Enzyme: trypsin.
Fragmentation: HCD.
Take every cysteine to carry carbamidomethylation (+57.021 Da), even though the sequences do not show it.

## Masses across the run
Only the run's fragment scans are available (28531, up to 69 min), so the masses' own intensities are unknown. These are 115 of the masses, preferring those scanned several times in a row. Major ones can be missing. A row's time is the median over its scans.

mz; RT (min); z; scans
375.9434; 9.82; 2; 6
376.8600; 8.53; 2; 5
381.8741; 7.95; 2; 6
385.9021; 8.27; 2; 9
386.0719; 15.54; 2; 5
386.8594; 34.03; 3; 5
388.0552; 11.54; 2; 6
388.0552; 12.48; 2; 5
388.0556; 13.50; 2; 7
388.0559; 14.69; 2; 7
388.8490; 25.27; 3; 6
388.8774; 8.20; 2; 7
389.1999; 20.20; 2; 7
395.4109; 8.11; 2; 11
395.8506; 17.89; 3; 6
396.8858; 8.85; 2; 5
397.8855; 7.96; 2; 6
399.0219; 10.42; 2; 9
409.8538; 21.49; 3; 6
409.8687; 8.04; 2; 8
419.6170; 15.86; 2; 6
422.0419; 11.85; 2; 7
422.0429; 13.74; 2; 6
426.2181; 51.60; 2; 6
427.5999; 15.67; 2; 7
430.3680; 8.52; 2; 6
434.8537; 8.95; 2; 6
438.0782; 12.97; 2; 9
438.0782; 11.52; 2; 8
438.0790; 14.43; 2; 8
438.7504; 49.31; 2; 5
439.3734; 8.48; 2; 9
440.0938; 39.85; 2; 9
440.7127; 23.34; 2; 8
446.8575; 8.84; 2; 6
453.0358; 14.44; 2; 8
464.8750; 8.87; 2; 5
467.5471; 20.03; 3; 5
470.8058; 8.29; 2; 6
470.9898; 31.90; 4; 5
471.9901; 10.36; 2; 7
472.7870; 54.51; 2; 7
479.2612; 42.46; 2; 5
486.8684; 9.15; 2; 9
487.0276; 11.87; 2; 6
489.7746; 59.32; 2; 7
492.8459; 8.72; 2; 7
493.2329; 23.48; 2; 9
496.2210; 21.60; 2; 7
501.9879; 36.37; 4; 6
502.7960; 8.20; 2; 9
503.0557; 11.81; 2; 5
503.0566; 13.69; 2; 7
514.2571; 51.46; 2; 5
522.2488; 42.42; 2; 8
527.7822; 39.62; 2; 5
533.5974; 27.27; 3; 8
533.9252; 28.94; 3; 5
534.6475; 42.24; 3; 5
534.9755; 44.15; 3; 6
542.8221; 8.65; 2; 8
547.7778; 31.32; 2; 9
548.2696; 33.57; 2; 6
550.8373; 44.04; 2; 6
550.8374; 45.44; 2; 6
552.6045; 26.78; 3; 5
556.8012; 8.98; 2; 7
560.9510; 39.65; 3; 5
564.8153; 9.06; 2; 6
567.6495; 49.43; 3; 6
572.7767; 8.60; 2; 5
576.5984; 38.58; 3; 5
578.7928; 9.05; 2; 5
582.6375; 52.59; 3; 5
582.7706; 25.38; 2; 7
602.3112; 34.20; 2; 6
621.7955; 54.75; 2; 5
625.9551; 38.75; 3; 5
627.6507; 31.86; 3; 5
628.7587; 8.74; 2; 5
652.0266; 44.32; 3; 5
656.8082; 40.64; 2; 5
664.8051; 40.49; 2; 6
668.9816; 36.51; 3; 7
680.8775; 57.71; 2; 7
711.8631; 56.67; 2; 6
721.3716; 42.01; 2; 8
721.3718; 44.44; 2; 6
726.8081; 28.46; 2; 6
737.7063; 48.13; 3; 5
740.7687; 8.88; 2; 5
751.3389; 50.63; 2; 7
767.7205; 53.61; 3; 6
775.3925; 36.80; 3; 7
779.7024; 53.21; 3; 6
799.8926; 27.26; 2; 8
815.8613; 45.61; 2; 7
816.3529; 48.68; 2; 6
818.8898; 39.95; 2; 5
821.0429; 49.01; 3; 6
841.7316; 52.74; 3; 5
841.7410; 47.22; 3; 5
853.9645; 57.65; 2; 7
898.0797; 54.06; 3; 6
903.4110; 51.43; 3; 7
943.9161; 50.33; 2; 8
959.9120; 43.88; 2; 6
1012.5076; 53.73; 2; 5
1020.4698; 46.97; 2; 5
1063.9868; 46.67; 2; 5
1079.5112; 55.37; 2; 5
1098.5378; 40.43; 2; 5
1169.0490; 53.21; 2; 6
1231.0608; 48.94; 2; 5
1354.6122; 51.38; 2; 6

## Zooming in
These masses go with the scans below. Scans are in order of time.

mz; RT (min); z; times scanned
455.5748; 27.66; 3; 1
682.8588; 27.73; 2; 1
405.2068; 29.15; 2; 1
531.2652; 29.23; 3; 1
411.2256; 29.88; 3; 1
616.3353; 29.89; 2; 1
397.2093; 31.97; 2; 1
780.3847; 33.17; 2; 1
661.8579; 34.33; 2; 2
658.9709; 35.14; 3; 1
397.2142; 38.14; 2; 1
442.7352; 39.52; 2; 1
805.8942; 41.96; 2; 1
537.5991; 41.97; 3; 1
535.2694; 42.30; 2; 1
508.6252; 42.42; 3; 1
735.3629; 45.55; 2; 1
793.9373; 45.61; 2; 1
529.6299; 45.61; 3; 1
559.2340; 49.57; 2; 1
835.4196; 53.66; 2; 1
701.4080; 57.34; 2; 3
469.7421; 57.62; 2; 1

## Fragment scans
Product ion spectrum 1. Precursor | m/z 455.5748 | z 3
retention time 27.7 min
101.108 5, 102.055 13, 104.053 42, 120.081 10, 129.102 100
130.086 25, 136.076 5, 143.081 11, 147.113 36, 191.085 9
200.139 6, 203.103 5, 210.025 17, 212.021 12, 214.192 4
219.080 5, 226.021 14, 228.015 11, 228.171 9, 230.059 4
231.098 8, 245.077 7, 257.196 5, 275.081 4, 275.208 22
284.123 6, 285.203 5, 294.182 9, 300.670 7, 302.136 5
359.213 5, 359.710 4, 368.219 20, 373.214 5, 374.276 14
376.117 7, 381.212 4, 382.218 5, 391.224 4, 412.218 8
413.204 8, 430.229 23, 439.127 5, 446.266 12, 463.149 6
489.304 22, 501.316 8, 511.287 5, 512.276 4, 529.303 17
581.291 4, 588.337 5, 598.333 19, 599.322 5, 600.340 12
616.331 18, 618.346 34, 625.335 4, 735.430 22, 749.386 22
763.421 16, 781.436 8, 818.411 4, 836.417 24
Putative peptide: KATEVSMEDVKK
How sure: secure
Annotation: 147.11 = y1, 275.21 = y2, 374.28 = y3, 489.30 = y4, 618.35 = y5, 749.39 = y6, 836.42 = y7, 200.14 = b2, 430.23 = b4, 529.30 = b5, 616.33 = b6, 129.10 = y1-H2O, 130.09 = y1-NH3, 257.20 = y2-H2O, 600.34 = y5-H2O, 300.67 = y5-H2O^2, 818.41 = y7-H2O, 412.22 = b4-H2O, 413.20 = b4-NH3, 511.29 = b5-H2O, 512.28 = b5-NH3, 101.11 = a1, 588.34 = a6, 191.09 = int. SM-CO, 203.10 = int. TE-CO, 219.08 = int. SM, 228.17 = int. VK, 231.10 = int. TE, 245.08 = int. ED, 284.12 = int. ATE-H2O, 302.14 = int. ATE, 376.12 = int. MED, 463.15 = int. SMED, 102.06 = imm. E, 104.05 = imm. M

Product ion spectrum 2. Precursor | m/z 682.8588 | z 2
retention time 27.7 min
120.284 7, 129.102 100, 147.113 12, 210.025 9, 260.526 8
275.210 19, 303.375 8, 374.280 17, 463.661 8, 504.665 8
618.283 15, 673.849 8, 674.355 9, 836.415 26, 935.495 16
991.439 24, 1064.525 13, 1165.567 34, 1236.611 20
The same neutral mass as scan 1, at another charge and at about the same time. Recurring here: that scan's y1, y2, y3 and y7.
Putative peptide: KATEVSMEDVKK
How sure: secure
Annotation: 147.11 = y1, 275.21 = y2, 374.28 = y3, 836.42 = y7, 935.50 = y8, 1064.53 = y9, 1165.57 = y10, 1236.61 = y11, 991.44 = b9, 129.10 = y1-H2O, 673.85 = precursor-H2O^2, 674.36 = precursor-NH3^2

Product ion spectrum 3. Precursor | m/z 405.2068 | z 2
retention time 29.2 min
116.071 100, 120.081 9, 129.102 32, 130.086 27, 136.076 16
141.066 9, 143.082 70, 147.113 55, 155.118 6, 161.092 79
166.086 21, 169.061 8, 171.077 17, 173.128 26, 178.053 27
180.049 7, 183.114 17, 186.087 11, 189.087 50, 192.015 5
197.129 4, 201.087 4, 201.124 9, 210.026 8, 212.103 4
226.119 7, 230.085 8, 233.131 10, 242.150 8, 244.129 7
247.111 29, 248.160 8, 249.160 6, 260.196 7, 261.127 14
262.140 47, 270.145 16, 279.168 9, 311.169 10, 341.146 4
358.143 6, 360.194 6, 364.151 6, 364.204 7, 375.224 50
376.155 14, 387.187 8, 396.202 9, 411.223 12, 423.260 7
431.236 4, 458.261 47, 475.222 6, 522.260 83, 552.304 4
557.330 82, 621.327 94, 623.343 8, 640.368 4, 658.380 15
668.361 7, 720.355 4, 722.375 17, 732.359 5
Putative peptide: STVM[Oxidation]DLK
How sure: secure
Annotation: 147.11 = y1, 260.20 = y2, 375.22 = y3, 522.26 = y4, 621.33 = y5, 311.17 = y5^2, 722.38 = y6, 189.09 = b2, 129.10 = y1-H2O, 130.09 = y1-NH3, 458.26 = y4-CH4SO, 557.33 = y5-CH4SO, 279.17 = y5-CH4SO^2, 658.38 = y6-CH4SO, 171.08 = b2-H2O, 270.15 = b3-H2O, 161.09 = a2, 396.20 = precursor-H2O^2, 376.16 = int. M[Oxidation]DL, 475.22 = int. VM[Oxidation]DL

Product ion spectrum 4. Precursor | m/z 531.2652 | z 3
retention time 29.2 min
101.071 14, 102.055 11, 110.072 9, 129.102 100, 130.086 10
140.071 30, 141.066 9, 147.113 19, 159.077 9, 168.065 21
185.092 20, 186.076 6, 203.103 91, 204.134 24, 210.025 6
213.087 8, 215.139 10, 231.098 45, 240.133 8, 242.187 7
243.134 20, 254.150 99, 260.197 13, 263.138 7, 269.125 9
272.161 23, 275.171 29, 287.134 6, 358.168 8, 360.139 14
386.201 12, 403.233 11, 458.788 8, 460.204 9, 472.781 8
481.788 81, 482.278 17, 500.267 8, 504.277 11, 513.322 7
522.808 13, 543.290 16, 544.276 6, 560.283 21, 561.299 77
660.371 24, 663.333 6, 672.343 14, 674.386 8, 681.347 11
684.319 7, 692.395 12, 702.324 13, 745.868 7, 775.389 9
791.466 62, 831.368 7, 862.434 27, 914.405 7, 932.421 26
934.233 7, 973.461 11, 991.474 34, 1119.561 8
Putative peptide: TEELKESDVGTQAGK
How sure: secure
Annotation: 147.11 = y1, 204.13 = y2, 275.17 = y3, 403.23 = y4, 504.28 = y5, 561.30 = y6, 660.37 = y7, 775.39 = y8, 862.43 = y9, 991.47 = y10, 1119.56 = y11, 560.28 = y11^2, 681.35 = y13^2, 745.87 = y14^2, 231.10 = b2, 360.14 = b3, 932.42 = b8, 129.10 = y1-H2O, 130.09 = y1-NH3, 386.20 = y4-NH3, 543.29 = y6-H2O, 544.28 = y6-NH3, 973.46 = y10-H2O, 672.34 = y13-H2O^2, 213.09 = b2-H2O, 914.41 = b8-H2O, 203.10 = a2, 141.07 = int. GT-H2O, 159.08 = int. GT, 215.14 = int. EL-CO, 242.19 = int. LK, 243.13 = int. EL, 269.13 = int. GTQ-H2O, 287.13 = int. GTQ, 460.20 = int. KESD, 500.27 = int. EELK, 101.07 = imm. Q, 102.06 = imm. E

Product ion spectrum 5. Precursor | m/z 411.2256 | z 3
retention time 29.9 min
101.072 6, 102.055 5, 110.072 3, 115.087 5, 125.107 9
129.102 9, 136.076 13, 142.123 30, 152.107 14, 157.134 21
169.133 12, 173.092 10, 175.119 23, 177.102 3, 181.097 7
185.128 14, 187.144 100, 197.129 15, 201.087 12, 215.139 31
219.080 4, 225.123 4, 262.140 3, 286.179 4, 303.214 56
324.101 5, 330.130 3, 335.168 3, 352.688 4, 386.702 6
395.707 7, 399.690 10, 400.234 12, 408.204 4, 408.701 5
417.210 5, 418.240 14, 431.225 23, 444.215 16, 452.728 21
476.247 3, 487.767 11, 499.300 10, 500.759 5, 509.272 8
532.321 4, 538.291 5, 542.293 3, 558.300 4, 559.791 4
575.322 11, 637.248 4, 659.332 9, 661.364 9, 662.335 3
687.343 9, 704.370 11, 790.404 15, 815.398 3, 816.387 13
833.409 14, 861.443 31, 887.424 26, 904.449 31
Putative peptide: LTIAEER[Deamidated]DKR
How sure: probable
Annotation: 175.12 = y1, 303.21 = y2, 418.24 = y3, 575.32 = y4, 704.37 = y5, 352.69 = y5^2, 833.41 = y6, 417.21 = y6^2, 904.45 = y7, 452.73 = y7^2, 509.27 = y8^2, 559.79 = y9^2, 215.14 = b2, 400.23 = y3-H2O, 558.30 = y4-NH3, 687.34 = y5-NH3, 815.40 = y6-H2O, 816.39 = y6-NH3, 408.20 = y6-H2O^2, 408.70 = y6-NH3^2, 887.42 = y7-NH3, 444.22 = y7-NH3^2, 500.76 = y8-NH3^2, 197.13 = b2-H2O, 187.14 = a2, 157.13 = int. IA-CO, 173.09 = int. AE-CO, 185.13 = int. IA, 201.09 = int. AE, 286.18 = int. TIA, 330.13 = int. AEE, 102.06 = imm. E

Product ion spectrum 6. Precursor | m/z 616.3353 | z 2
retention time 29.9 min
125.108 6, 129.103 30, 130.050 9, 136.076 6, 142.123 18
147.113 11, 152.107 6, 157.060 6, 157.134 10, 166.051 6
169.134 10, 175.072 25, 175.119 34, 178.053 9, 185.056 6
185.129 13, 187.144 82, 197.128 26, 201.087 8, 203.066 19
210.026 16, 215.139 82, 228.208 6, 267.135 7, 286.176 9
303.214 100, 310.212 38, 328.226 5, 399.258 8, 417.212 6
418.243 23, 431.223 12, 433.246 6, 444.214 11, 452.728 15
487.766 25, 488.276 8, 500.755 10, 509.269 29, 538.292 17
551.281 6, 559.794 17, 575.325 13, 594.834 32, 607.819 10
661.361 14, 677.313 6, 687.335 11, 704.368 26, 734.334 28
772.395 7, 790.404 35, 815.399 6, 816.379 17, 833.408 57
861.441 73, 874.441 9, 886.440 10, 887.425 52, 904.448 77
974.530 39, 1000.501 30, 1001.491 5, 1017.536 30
Same neutral mass as scan 5, at another charge and at about the same time. Shared peaks include that scan's y4, y5, y6, y6^2, y7, y7^2, y8^2 and y9^2.
Putative peptide: LTIAEER[Deamidated]DKR
How sure: probable
Annotation: 175.12 = y1, 303.21 = y2, 418.24 = y3, 575.33 = y4, 704.37 = y5, 833.41 = y6, 417.21 = y6^2, 904.45 = y7, 452.73 = y7^2, 1017.54 = y8, 509.27 = y8^2, 559.79 = y9^2, 215.14 = b2, 328.23 = b3, 399.26 = b4, 687.34 = y5-NH3, 815.40 = y6-H2O, 816.38 = y6-NH3, 886.44 = y7-H2O, 887.43 = y7-NH3, 444.21 = y7-NH3^2, 1000.50 = y8-NH3, 500.76 = y8-NH3^2, 551.28 = y9-NH3^2, 197.13 = b2-H2O, 310.21 = b3-H2O, 187.14 = a2, 607.82 = precursor-NH3^2, 157.13 = int. IA-CO, 185.13 = int. IA, 201.09 = int. AE, 286.18 = int. TIA

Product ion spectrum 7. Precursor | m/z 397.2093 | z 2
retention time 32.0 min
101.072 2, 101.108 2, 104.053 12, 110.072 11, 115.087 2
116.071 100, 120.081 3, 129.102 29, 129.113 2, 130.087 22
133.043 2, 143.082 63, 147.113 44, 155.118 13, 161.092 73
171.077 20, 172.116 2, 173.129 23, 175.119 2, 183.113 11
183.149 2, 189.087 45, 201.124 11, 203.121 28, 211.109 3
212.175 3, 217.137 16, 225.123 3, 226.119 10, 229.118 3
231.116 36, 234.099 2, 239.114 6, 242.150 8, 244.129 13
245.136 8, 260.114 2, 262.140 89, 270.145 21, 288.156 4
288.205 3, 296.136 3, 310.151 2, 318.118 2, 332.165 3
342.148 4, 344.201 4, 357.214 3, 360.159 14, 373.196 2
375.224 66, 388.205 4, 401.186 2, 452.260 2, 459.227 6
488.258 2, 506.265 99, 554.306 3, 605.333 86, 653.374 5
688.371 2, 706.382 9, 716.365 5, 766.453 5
Compared with scan 3, this peptide measures about 16.00 Da lighter. Shared peaks include scan 3's b2, y1 and y3. Moved by the same mass: scan 3's y4 to 506.27, y5 to 605.33, y6 to 706.38.
Putative peptide: STVMDLK
How sure: uncertain
Alternatives: STVMLDK (outside chance)
Annotation (first sequence): 147.11 = y1, 375.22 = y3, 506.27 = y4, 605.33 = y5, 706.38 = y6, 189.09 = b2, 288.16 = b3, 129.10 = y1-H2O, 130.09 = y1-NH3, 357.21 = y3-H2O, 488.26 = y4-H2O, 688.37 = y6-H2O, 171.08 = b2-H2O, 270.15 = b3-H2O, 401.19 = b4-H2O, 161.09 = a2, 388.21 = precursor-H2O^2, 173.13 = int. TV-CO, 183.11 = int. TV-H2O, 201.12 = int. TV, 203.12 = int. VM-CO, 229.12 = int. DL, 231.12 = int. VM, 332.17 = int. TVM, 360.16 = int. MDL, 459.23 = int. VMDL, 101.11 = imm. K, 104.05 = imm. M

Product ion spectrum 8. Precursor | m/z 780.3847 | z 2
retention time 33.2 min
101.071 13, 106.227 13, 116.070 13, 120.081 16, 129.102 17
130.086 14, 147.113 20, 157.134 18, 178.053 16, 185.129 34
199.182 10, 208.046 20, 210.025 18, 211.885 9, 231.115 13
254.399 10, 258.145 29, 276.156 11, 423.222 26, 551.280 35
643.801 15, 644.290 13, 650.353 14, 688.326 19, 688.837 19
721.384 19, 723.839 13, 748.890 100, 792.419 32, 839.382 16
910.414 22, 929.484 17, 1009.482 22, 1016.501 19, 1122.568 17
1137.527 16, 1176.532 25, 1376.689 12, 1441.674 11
Putative peptide: IAAQCSHAAVGAFEK
How sure: secure
Annotation: 147.11 = y1, 276.16 = y2, 423.22 = y3, 551.28 = y5, 650.35 = y6, 721.38 = y7, 792.42 = y8, 929.48 = y9, 1016.50 = y10, 1176.53 = y11, 688.33 = y13^2, 723.84 = y14^2, 185.13 = b2, 839.38 = b8, 910.41 = b9, 1009.48 = b10, 1137.53 = b12, 129.10 = y1-H2O, 130.09 = y1-NH3, 258.15 = y2-H2O, 643.80 = y12-H2O^2, 644.29 = y12-NH3^2, 157.13 = a2, 101.07 = imm. Q, 120.08 = imm. F

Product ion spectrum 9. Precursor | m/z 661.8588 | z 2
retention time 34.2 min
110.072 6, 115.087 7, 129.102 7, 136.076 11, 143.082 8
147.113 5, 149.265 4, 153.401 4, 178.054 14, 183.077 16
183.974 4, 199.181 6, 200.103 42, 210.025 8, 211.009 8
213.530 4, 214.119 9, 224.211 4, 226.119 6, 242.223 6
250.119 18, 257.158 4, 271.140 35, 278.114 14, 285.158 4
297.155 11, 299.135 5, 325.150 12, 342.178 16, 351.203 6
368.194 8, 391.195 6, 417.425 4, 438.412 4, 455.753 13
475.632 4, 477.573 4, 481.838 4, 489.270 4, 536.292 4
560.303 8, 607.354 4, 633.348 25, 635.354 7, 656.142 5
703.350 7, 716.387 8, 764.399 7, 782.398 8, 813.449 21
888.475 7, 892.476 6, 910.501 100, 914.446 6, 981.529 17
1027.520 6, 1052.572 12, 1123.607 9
Putative peptide: AQAAAPPGVANVEK
How sure: secure
Annotation: 147.11 = y1, 489.27 = y4, 560.30 = y5, 716.39 = y7, 813.45 = y8, 910.50 = y9, 455.75 = y9^2, 981.53 = y10, 1052.57 = y11, 1123.61 = y12, 200.10 = b2, 271.14 = b3, 342.18 = b4, 129.10 = y1-H2O, 892.48 = y9-H2O, 183.08 = b2-NH3, 325.15 = b4-NH3, 115.09 = int. AA-CO, 143.08 = int. AA, 214.12 = int. NV, 285.16 = int. VAN, 351.20 = int. PPGV

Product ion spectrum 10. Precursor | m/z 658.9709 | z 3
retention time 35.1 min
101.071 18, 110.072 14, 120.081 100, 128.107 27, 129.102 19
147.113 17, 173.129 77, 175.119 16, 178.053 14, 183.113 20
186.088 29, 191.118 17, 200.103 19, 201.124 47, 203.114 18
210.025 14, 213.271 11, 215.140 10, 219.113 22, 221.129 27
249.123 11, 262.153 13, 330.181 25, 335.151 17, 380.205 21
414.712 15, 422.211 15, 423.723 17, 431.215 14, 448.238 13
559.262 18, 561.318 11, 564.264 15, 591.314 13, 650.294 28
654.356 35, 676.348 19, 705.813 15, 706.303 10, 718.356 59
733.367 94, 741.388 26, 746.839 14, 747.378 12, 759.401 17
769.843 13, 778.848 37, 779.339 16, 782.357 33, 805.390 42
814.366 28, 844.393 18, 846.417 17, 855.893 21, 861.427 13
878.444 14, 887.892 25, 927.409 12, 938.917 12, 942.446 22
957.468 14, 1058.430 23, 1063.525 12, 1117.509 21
Putative peptide: VTFAEQGDGQHSPGEM[Oxidation]LR
How sure: secure
Annotation: 175.12 = y1, 718.36 = y6, 805.39 = y7, 942.45 = y8, 564.26 = y10^2, 650.29 = y12^2, 778.85 = y14^2, 814.37 = y15^2, 887.89 = y16^2, 201.12 = b2, 706.30 = b14^2, 654.36 = y6-CH4SO, 741.39 = y7-CH4SO, 878.44 = y8-CH4SO, 1063.53 = y10-CH4SO, 705.81 = y13-NH3^2, 746.84 = y14-CH4SO^2, 769.84 = y14-H2O^2, 782.36 = y15-CH4SO^2, 855.89 = y16-CH4SO^2, 183.11 = b2-H2O, 330.18 = b3-H2O, 173.13 = a2, 186.09 = int. QG, 191.12 = int. FA-CO, 219.11 = int. FA, 221.13 = int. TF-CO, 249.12 = int. TF, 101.07 = imm. Q, 110.07 = imm. H, 120.08 = imm. F

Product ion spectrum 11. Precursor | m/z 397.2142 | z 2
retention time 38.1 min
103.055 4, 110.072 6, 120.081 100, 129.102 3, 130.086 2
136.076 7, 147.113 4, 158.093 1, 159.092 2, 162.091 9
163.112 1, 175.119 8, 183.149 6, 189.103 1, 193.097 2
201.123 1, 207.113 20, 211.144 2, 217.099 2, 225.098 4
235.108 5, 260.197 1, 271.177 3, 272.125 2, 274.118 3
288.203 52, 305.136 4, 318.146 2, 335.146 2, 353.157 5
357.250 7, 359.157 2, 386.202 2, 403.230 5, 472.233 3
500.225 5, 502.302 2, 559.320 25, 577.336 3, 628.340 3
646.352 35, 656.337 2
Putative peptide: FSGVDIR
How sure: secure
Annotation: 175.12 = y1, 288.20 = y2, 403.23 = y3, 502.30 = y4, 559.32 = y5, 646.35 = y6, 235.11 = b2, 158.09 = y1-NH3, 271.18 = y2-NH3, 386.20 = y3-NH3, 628.34 = y6-H2O, 217.10 = b2-H2O, 274.12 = b3-H2O, 207.11 = a2, 272.13 = int. GVD, 359.16 = int. SGVD, 120.08 = imm. F
Further peaks fit a co-eluting peptide: HSQFIGYPIK, 3+, precursor 397.22. Ions: 147.11 = y1, 225.10 = b2, 260.20 = y2, 353.16 = b3, 357.25 = y3, 500.23 = b4, 577.34 = y5

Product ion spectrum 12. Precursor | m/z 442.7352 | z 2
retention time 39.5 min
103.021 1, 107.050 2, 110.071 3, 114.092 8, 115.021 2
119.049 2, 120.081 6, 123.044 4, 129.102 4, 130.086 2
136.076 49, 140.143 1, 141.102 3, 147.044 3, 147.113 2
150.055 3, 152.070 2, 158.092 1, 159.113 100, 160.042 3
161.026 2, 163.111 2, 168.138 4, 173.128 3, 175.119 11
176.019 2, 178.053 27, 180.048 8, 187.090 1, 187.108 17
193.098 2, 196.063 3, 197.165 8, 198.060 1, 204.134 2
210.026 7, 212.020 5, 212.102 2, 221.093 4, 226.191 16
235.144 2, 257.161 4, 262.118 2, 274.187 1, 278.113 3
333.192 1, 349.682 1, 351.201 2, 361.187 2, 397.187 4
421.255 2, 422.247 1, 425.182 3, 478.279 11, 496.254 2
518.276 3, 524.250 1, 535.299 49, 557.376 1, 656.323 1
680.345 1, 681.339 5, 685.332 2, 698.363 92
Putative peptide: SVYGGFVR
How sure: secure
Annotation: 175.12 = y1, 274.19 = y2, 421.26 = y3, 478.28 = y4, 535.30 = y5, 698.36 = y6, 349.68 = y6^2, 187.11 = b2, 158.09 = y1-NH3, 257.16 = y2-NH3, 518.28 = y5-NH3, 681.34 = y6-NH3, 159.11 = a2, 193.10 = int. YG-CO, 221.09 = int. YG, 262.12 = int. GGF, 278.11 = int. YGG, 361.19 = int. GGFV, 425.18 = int. YGGF, 120.08 = imm. F, 136.08 = imm. Y

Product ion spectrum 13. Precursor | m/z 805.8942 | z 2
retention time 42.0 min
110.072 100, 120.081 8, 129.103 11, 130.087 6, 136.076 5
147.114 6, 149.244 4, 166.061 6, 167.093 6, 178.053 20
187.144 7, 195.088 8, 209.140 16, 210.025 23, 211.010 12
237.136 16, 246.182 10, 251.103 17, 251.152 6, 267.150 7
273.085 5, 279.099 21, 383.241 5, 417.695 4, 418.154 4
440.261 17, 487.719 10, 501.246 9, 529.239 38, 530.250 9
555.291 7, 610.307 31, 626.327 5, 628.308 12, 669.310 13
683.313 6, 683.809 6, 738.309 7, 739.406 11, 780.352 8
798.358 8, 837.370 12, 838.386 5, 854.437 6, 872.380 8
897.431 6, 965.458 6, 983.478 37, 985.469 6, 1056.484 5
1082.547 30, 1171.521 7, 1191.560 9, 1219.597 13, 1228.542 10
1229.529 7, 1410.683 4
Putative peptide: DYIHVEDLADGHVK
How sure: secure
Annotation: 147.11 = y1, 246.18 = y2, 383.24 = y3, 440.26 = y4, 555.29 = y5, 626.33 = y6, 739.41 = y7, 854.44 = y8, 983.48 = y9, 1082.55 = y10, 1219.60 = y11, 610.31 = y11^2, 279.10 = b2, 529.24 = b4, 628.31 = b5, 872.38 = b7, 985.47 = b8, 1056.48 = b9, 1171.52 = b10, 1228.54 = b11, 683.31 = b12^2, 129.10 = y1-H2O, 130.09 = y1-NH3, 965.46 = y9-H2O, 251.10 = a2, 501.25 = a4, 167.09 = int. GH-CO, 195.09 = int. GH, 209.14 = int. HV-CO, 237.14 = int. HV, 251.15 = int. IH, 110.07 = imm. H, 136.08 = imm. Y, 683.81 = b12^2+i

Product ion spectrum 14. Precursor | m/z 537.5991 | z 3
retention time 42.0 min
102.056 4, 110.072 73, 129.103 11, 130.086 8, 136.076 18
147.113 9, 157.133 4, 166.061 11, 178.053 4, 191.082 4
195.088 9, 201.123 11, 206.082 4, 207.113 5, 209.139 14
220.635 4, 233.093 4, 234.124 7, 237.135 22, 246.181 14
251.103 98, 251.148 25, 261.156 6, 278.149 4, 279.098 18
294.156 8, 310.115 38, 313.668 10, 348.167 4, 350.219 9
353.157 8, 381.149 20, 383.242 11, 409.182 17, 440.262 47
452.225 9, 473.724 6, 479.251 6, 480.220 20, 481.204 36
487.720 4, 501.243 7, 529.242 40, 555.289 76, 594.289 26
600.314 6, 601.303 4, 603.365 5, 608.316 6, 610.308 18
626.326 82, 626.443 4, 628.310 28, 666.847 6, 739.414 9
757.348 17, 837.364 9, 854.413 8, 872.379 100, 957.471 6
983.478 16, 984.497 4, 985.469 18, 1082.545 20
The same neutral mass as scan 13, in a different charge state and at about the same time. Recurring here: scan 13's y3, y4, y5, y6, y7, y9, y10 and y11^2.
Putative peptide: DYIHVEDLADGHVK
How sure: secure
Annotation: 147.11 = y1, 246.18 = y2, 383.24 = y3, 440.26 = y4, 220.64 = y4^2, 555.29 = y5, 278.15 = y5^2, 626.33 = y6, 313.67 = y6^2, 739.41 = y7, 983.48 = y9, 1082.55 = y10, 610.31 = y11^2, 666.85 = y12^2, 279.10 = b2, 529.24 = b4, 628.31 = b5, 757.35 = b6, 872.38 = b7, 985.47 = b8, 129.10 = y1-H2O, 130.09 = y1-NH3, 608.32 = y6-H2O, 601.30 = y11-H2O^2, 251.10 = a2, 501.24 = a4, 600.31 = a5, 957.47 = a8, 195.09 = int. GH, 209.14 = int. HV-CO, 237.14 = int. HV, 251.15 = int. IH, 294.16 = int. GHV, 310.12 = int. DGH, 350.22 = int. IHV, 381.15 = int. ADGH, 409.18 = int. DGHV, 481.20 = int. HVED, 102.06 = imm. E, 110.07 = imm. H, 136.08 = imm. Y

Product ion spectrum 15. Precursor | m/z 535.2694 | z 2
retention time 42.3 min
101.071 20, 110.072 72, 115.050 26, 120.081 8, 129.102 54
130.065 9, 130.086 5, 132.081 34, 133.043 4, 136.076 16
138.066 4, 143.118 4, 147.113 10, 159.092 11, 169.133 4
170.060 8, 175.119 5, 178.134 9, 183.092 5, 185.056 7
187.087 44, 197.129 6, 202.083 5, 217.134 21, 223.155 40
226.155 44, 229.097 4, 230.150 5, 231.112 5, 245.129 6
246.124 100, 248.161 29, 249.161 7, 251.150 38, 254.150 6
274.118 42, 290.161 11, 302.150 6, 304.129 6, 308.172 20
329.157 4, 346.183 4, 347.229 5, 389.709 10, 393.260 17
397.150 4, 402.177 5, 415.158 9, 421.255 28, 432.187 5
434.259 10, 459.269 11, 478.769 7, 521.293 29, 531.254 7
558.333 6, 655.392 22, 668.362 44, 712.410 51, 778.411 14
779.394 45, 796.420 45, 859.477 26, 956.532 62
Putative peptide: SWQFSSVTK
How sure: secure
Annotation: 147.11 = y1, 248.16 = y2, 347.23 = y3, 434.26 = y4, 521.29 = y5, 668.36 = y6, 796.42 = y7, 274.12 = b2, 402.18 = b3, 129.10 = y1-H2O, 130.09 = y1-NH3, 230.15 = y2-H2O, 778.41 = y7-H2O, 779.39 = y7-NH3, 389.71 = y7-H2O^2, 246.12 = a2, 101.07 = imm. Q, 120.08 = imm. F, 159.09 = imm. W

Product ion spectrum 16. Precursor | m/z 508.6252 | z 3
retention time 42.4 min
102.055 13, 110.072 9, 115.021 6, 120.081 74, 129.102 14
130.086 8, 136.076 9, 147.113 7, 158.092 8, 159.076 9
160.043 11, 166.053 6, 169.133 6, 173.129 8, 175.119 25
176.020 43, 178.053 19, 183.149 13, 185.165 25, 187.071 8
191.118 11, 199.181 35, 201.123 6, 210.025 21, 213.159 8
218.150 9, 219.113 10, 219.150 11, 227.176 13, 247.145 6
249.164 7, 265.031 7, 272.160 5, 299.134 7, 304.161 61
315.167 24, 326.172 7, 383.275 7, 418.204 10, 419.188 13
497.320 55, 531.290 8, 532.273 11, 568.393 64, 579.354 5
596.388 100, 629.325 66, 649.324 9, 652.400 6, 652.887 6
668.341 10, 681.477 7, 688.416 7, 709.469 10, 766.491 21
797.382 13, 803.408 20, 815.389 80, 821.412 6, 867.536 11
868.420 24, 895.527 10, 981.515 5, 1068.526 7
Putative peptide: RIINVIGEPIDER
How sure: secure
Annotation: 175.12 = y1, 304.16 = y2, 419.19 = y3, 532.27 = y4, 629.33 = y5, 315.17 = y5^2, 815.39 = y7, 383.28 = b3, 497.32 = b4, 249.16 = b4^2, 596.39 = b5, 709.47 = b6, 766.49 = b7, 895.53 = b8, 158.09 = y1-NH3, 797.38 = y7-H2O, 579.35 = b5-NH3, 568.39 = a5, 681.48 = a6, 867.54 = a8, 159.08 = int. GE-CO, 185.17 = int. VI-CO, 187.07 = int. GE, 199.18 = int. II-CO, 213.16 = int. VI, 227.18 = int. II, 326.17 = int. PID, 102.06 = imm. E

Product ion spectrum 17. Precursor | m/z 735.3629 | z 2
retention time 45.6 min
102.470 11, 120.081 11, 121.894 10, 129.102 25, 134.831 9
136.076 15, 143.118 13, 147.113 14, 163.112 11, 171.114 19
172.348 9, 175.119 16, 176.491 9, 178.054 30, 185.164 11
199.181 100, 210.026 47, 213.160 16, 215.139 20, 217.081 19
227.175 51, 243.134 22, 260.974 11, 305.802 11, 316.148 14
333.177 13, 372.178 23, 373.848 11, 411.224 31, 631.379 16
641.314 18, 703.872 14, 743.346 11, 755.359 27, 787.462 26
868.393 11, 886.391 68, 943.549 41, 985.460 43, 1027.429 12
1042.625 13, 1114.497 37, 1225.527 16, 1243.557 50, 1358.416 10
Putative peptide: ILEEVMNTETYK
How sure: secure
Annotation: 147.11 = y1, 411.22 = y3, 641.31 = y5, 755.36 = y6, 886.39 = y7, 985.46 = y8, 1114.50 = y9, 1243.56 = y10, 227.18 = b2, 129.10 = y1-H2O, 868.39 = y7-H2O, 1225.53 = y10-H2O, 199.18 = a2, 215.14 = int. LE-CO, 243.13 = int. LE, 372.18 = int. LEE, 136.08 = imm. Y

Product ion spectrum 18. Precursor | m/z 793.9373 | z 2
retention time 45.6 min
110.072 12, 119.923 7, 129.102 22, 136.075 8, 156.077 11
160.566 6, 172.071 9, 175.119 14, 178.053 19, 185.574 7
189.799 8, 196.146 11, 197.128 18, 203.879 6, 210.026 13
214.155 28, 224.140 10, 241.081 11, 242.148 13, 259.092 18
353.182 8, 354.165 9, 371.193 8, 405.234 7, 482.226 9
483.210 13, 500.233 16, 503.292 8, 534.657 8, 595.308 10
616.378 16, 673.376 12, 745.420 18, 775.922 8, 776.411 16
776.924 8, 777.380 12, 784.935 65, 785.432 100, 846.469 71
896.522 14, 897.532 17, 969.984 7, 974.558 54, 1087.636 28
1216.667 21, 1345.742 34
Putative peptide: QLEELKTELTNLR
How sure: secure
Annotation: 175.12 = y1, 503.29 = y4, 616.38 = y5, 745.42 = y6, 846.47 = y7, 974.56 = y8, 1087.64 = y9, 1216.67 = y10, 1345.74 = y11, 673.38 = y11^2, 242.15 = b2, 371.19 = b3, 500.23 = b4, 224.14 = b2-H2O, 353.18 = b3-H2O, 354.17 = b3-NH3, 482.23 = b4-H2O, 483.21 = b4-NH3, 595.31 = b5-H2O, 214.16 = a2, 784.94 = precursor-H2O^2, 785.43 = precursor-NH3^2, 241.08 = int. EE-H2O, 259.09 = int. EE

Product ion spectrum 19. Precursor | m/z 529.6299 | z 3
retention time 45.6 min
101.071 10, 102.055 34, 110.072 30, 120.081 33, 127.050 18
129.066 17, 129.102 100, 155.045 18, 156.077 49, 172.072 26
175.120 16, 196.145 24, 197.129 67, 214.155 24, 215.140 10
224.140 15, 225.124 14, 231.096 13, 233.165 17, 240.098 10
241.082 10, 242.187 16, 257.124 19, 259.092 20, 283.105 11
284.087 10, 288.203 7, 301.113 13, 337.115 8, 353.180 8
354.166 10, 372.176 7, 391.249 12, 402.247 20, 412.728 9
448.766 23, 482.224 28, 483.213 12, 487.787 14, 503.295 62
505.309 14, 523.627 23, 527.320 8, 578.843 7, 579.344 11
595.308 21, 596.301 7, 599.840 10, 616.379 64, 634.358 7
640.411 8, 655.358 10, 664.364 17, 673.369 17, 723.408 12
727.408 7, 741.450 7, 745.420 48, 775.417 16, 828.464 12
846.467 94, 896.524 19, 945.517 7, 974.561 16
The same neutral mass as scan 18, at another charge and at about the same time. The peaks in common include that scan's y1, y4, y5, y6, y7, y8 and y11^2.
Putative peptide: QLEELKTELTNLR
How sure: secure
Annotation: 175.12 = y1, 288.20 = y2, 402.25 = y3, 503.30 = y4, 616.38 = y5, 745.42 = y6, 846.47 = y7, 974.56 = y8, 487.79 = y8^2, 673.37 = y11^2, 727.41 = y6-H2O, 828.46 = y7-H2O, 599.84 = y10-H2O^2, 664.36 = y11-H2O^2, 224.14 = b2-H2O, 225.12 = b2-NH3, 353.18 = b3-H2O, 354.17 = b3-NH3, 482.22 = b4-H2O, 483.21 = b4-NH3, 595.31 = b5-H2O, 596.30 = b5-NH3, 723.41 = b6-H2O, 412.73 = b7-H2O^2, 101.07 = a1, 214.16 = a2, 523.63 = precursor-H2O^3, 197.13 = int. LT-H2O, 215.14 = int. LT, 231.10 = int. TE, 241.08 = int. EE-H2O, 242.19 = int. LK, 259.09 = int. EE, 372.18 = int. LEE, 102.06 = imm. E

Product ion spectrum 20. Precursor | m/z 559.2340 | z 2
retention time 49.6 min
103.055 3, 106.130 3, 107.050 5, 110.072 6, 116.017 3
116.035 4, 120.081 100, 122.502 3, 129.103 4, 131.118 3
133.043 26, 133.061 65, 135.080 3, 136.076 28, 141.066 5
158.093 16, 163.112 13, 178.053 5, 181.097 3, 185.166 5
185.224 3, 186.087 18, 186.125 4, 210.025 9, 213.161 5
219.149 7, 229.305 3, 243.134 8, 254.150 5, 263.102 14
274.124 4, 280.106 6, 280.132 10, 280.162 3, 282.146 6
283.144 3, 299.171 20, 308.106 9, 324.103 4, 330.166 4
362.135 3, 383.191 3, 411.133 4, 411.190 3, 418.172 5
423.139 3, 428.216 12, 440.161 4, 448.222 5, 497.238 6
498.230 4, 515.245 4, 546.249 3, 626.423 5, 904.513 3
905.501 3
Putative peptide: NALESYCFN
How sure: secure
Annotation: 133.06 = y1, 280.13 = y2, 440.16 = y3, 186.09 = b2, 299.17 = b3, 428.22 = b4, 515.25 = b5, 116.04 = y1-NH3, 263.10 = y2-NH3, 423.14 = y3-NH3, 282.15 = b3-NH3, 411.19 = b4-NH3, 497.24 = b5-H2O, 158.09 = a2, 243.13 = int. LE, 308.11 = int. CF, 324.10 = int. YC, 330.17 = int. LES, 411.13 = int. SYC, 120.08 = imm. F, 133.04 = imm. C(cam), 136.08 = imm. Y

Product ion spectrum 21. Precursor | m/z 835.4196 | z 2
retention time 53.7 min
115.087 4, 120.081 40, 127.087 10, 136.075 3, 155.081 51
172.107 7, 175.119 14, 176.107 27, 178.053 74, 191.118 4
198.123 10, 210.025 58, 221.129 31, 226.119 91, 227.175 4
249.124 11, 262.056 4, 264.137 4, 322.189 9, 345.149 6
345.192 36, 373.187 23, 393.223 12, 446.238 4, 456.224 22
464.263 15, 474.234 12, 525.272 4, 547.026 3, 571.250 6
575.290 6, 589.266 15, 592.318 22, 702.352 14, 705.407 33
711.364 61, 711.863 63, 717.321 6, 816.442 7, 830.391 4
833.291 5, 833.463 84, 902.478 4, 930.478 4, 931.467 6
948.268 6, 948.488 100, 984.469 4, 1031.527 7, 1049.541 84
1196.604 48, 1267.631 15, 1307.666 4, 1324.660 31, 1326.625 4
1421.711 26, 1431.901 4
Putative peptide: FTPGAFTN[Deamidated]QIQAAFR
How sure: secure
Annotation: 175.12 = y1, 322.19 = y2, 393.22 = y3, 464.26 = y4, 592.32 = y5, 705.41 = y6, 833.46 = y7, 948.49 = y8, 1049.54 = y9, 525.27 = y9^2, 1196.60 = y10, 1267.63 = y11, 1324.66 = y12, 1421.71 = y13, 711.36 = y13^2, 249.12 = b2, 474.23 = b5, 575.29 = y5-NH3, 816.44 = y7-NH3, 931.47 = y8-NH3, 1031.53 = y9-H2O, 702.35 = y13-H2O^2, 456.22 = b5-H2O, 221.13 = a2, 446.24 = a5, 127.09 = int. PG-CO, 155.08 = int. PG, 226.12 = int. PGA, 373.19 = int. PGAF, 120.08 = imm. F, 711.86 = y13^2+i

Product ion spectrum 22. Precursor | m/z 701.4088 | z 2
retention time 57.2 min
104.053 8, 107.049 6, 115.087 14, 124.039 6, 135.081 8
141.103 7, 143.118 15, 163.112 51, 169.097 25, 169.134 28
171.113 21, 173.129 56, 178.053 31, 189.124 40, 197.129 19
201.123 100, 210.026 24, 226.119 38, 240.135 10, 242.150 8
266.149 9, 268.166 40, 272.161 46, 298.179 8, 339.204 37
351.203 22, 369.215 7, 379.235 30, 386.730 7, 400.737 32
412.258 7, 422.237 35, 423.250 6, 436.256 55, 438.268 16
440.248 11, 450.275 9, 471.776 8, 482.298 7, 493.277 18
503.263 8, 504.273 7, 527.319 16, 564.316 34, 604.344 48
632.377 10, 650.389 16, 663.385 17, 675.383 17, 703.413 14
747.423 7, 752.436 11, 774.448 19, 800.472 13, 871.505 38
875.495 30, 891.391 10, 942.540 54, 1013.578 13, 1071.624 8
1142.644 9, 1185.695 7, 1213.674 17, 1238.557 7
Putative peptide: SLAPAPLPQPVAAVA
How sure: secure
Annotation: 189.12 = y2, 527.32 = y6, 752.44 = y8, 201.12 = b2, 272.16 = b3, 369.22 = b4, 440.25 = b5, 650.39 = b7, 875.50 = b9, 1071.62 = b11, 1142.64 = b12, 1213.67 = b13, 171.11 = y2-H2O, 242.15 = y3-H2O, 351.20 = b4-H2O, 422.24 = b5-H2O, 632.38 = b7-H2O, 173.13 = a2, 412.26 = a5, 1185.70 = a13, 240.14 = int. APA, 266.15 = int. PAP, 268.17 = int. PVA, 339.20 = int. LPQ, 379.24 = int. PAPL, 436.26 = int. PLPQ, 493.28 = int. PQPVA, 564.32 = int. PQPVAA, 604.34 = int. PAPLPQ

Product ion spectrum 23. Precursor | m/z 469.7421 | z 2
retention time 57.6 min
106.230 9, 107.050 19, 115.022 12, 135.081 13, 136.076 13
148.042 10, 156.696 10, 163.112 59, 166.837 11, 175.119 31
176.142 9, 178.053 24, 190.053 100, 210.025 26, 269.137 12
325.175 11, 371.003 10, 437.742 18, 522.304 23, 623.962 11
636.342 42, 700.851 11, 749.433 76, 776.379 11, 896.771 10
Putative peptide: [Acetyl]-M[Oxidation]LNSIFR
How sure: secure
Annotation: 175.12 = y1, 522.30 = y4, 636.34 = y5, 749.43 = y6, 190.05 = b1, 437.74 = precursor-CH4SO^2

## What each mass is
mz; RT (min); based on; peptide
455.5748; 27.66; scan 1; KATEVSMEDVKK
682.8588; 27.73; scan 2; KATEVSMEDVKK
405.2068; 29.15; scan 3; STVM[Oxidation]DLK
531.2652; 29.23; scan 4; TEELKESDVGTQAGK
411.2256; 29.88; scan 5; LTIAEER[Deamidated]DKR
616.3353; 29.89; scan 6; LTIAEER[Deamidated]DKR
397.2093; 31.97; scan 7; STVMDLK (uncertain)
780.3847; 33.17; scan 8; IAAQCSHAAVGAFEK
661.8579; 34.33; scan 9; AQAAAPPGVANVEK
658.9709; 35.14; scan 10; VTFAEQGDGQHSPGEM[Oxidation]LR
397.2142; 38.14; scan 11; FSGVDIR
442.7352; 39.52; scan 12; SVYGGFVR
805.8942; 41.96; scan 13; DYIHVEDLADGHVK
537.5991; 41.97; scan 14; DYIHVEDLADGHVK
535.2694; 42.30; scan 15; SWQFSSVTK
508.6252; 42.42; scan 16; RIINVIGEPIDER
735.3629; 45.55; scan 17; ILEEVMNTETYK
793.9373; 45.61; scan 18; QLEELKTELTNLR
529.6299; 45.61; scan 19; QLEELKTELTNLR
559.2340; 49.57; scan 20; NALESYCFN
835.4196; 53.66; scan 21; FTPGAFTN[Deamidated]QIQAAFR
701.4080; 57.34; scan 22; SLAPAPLPQPVAAVA
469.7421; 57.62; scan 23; [Acetyl]-M[Oxidation]LNSIFR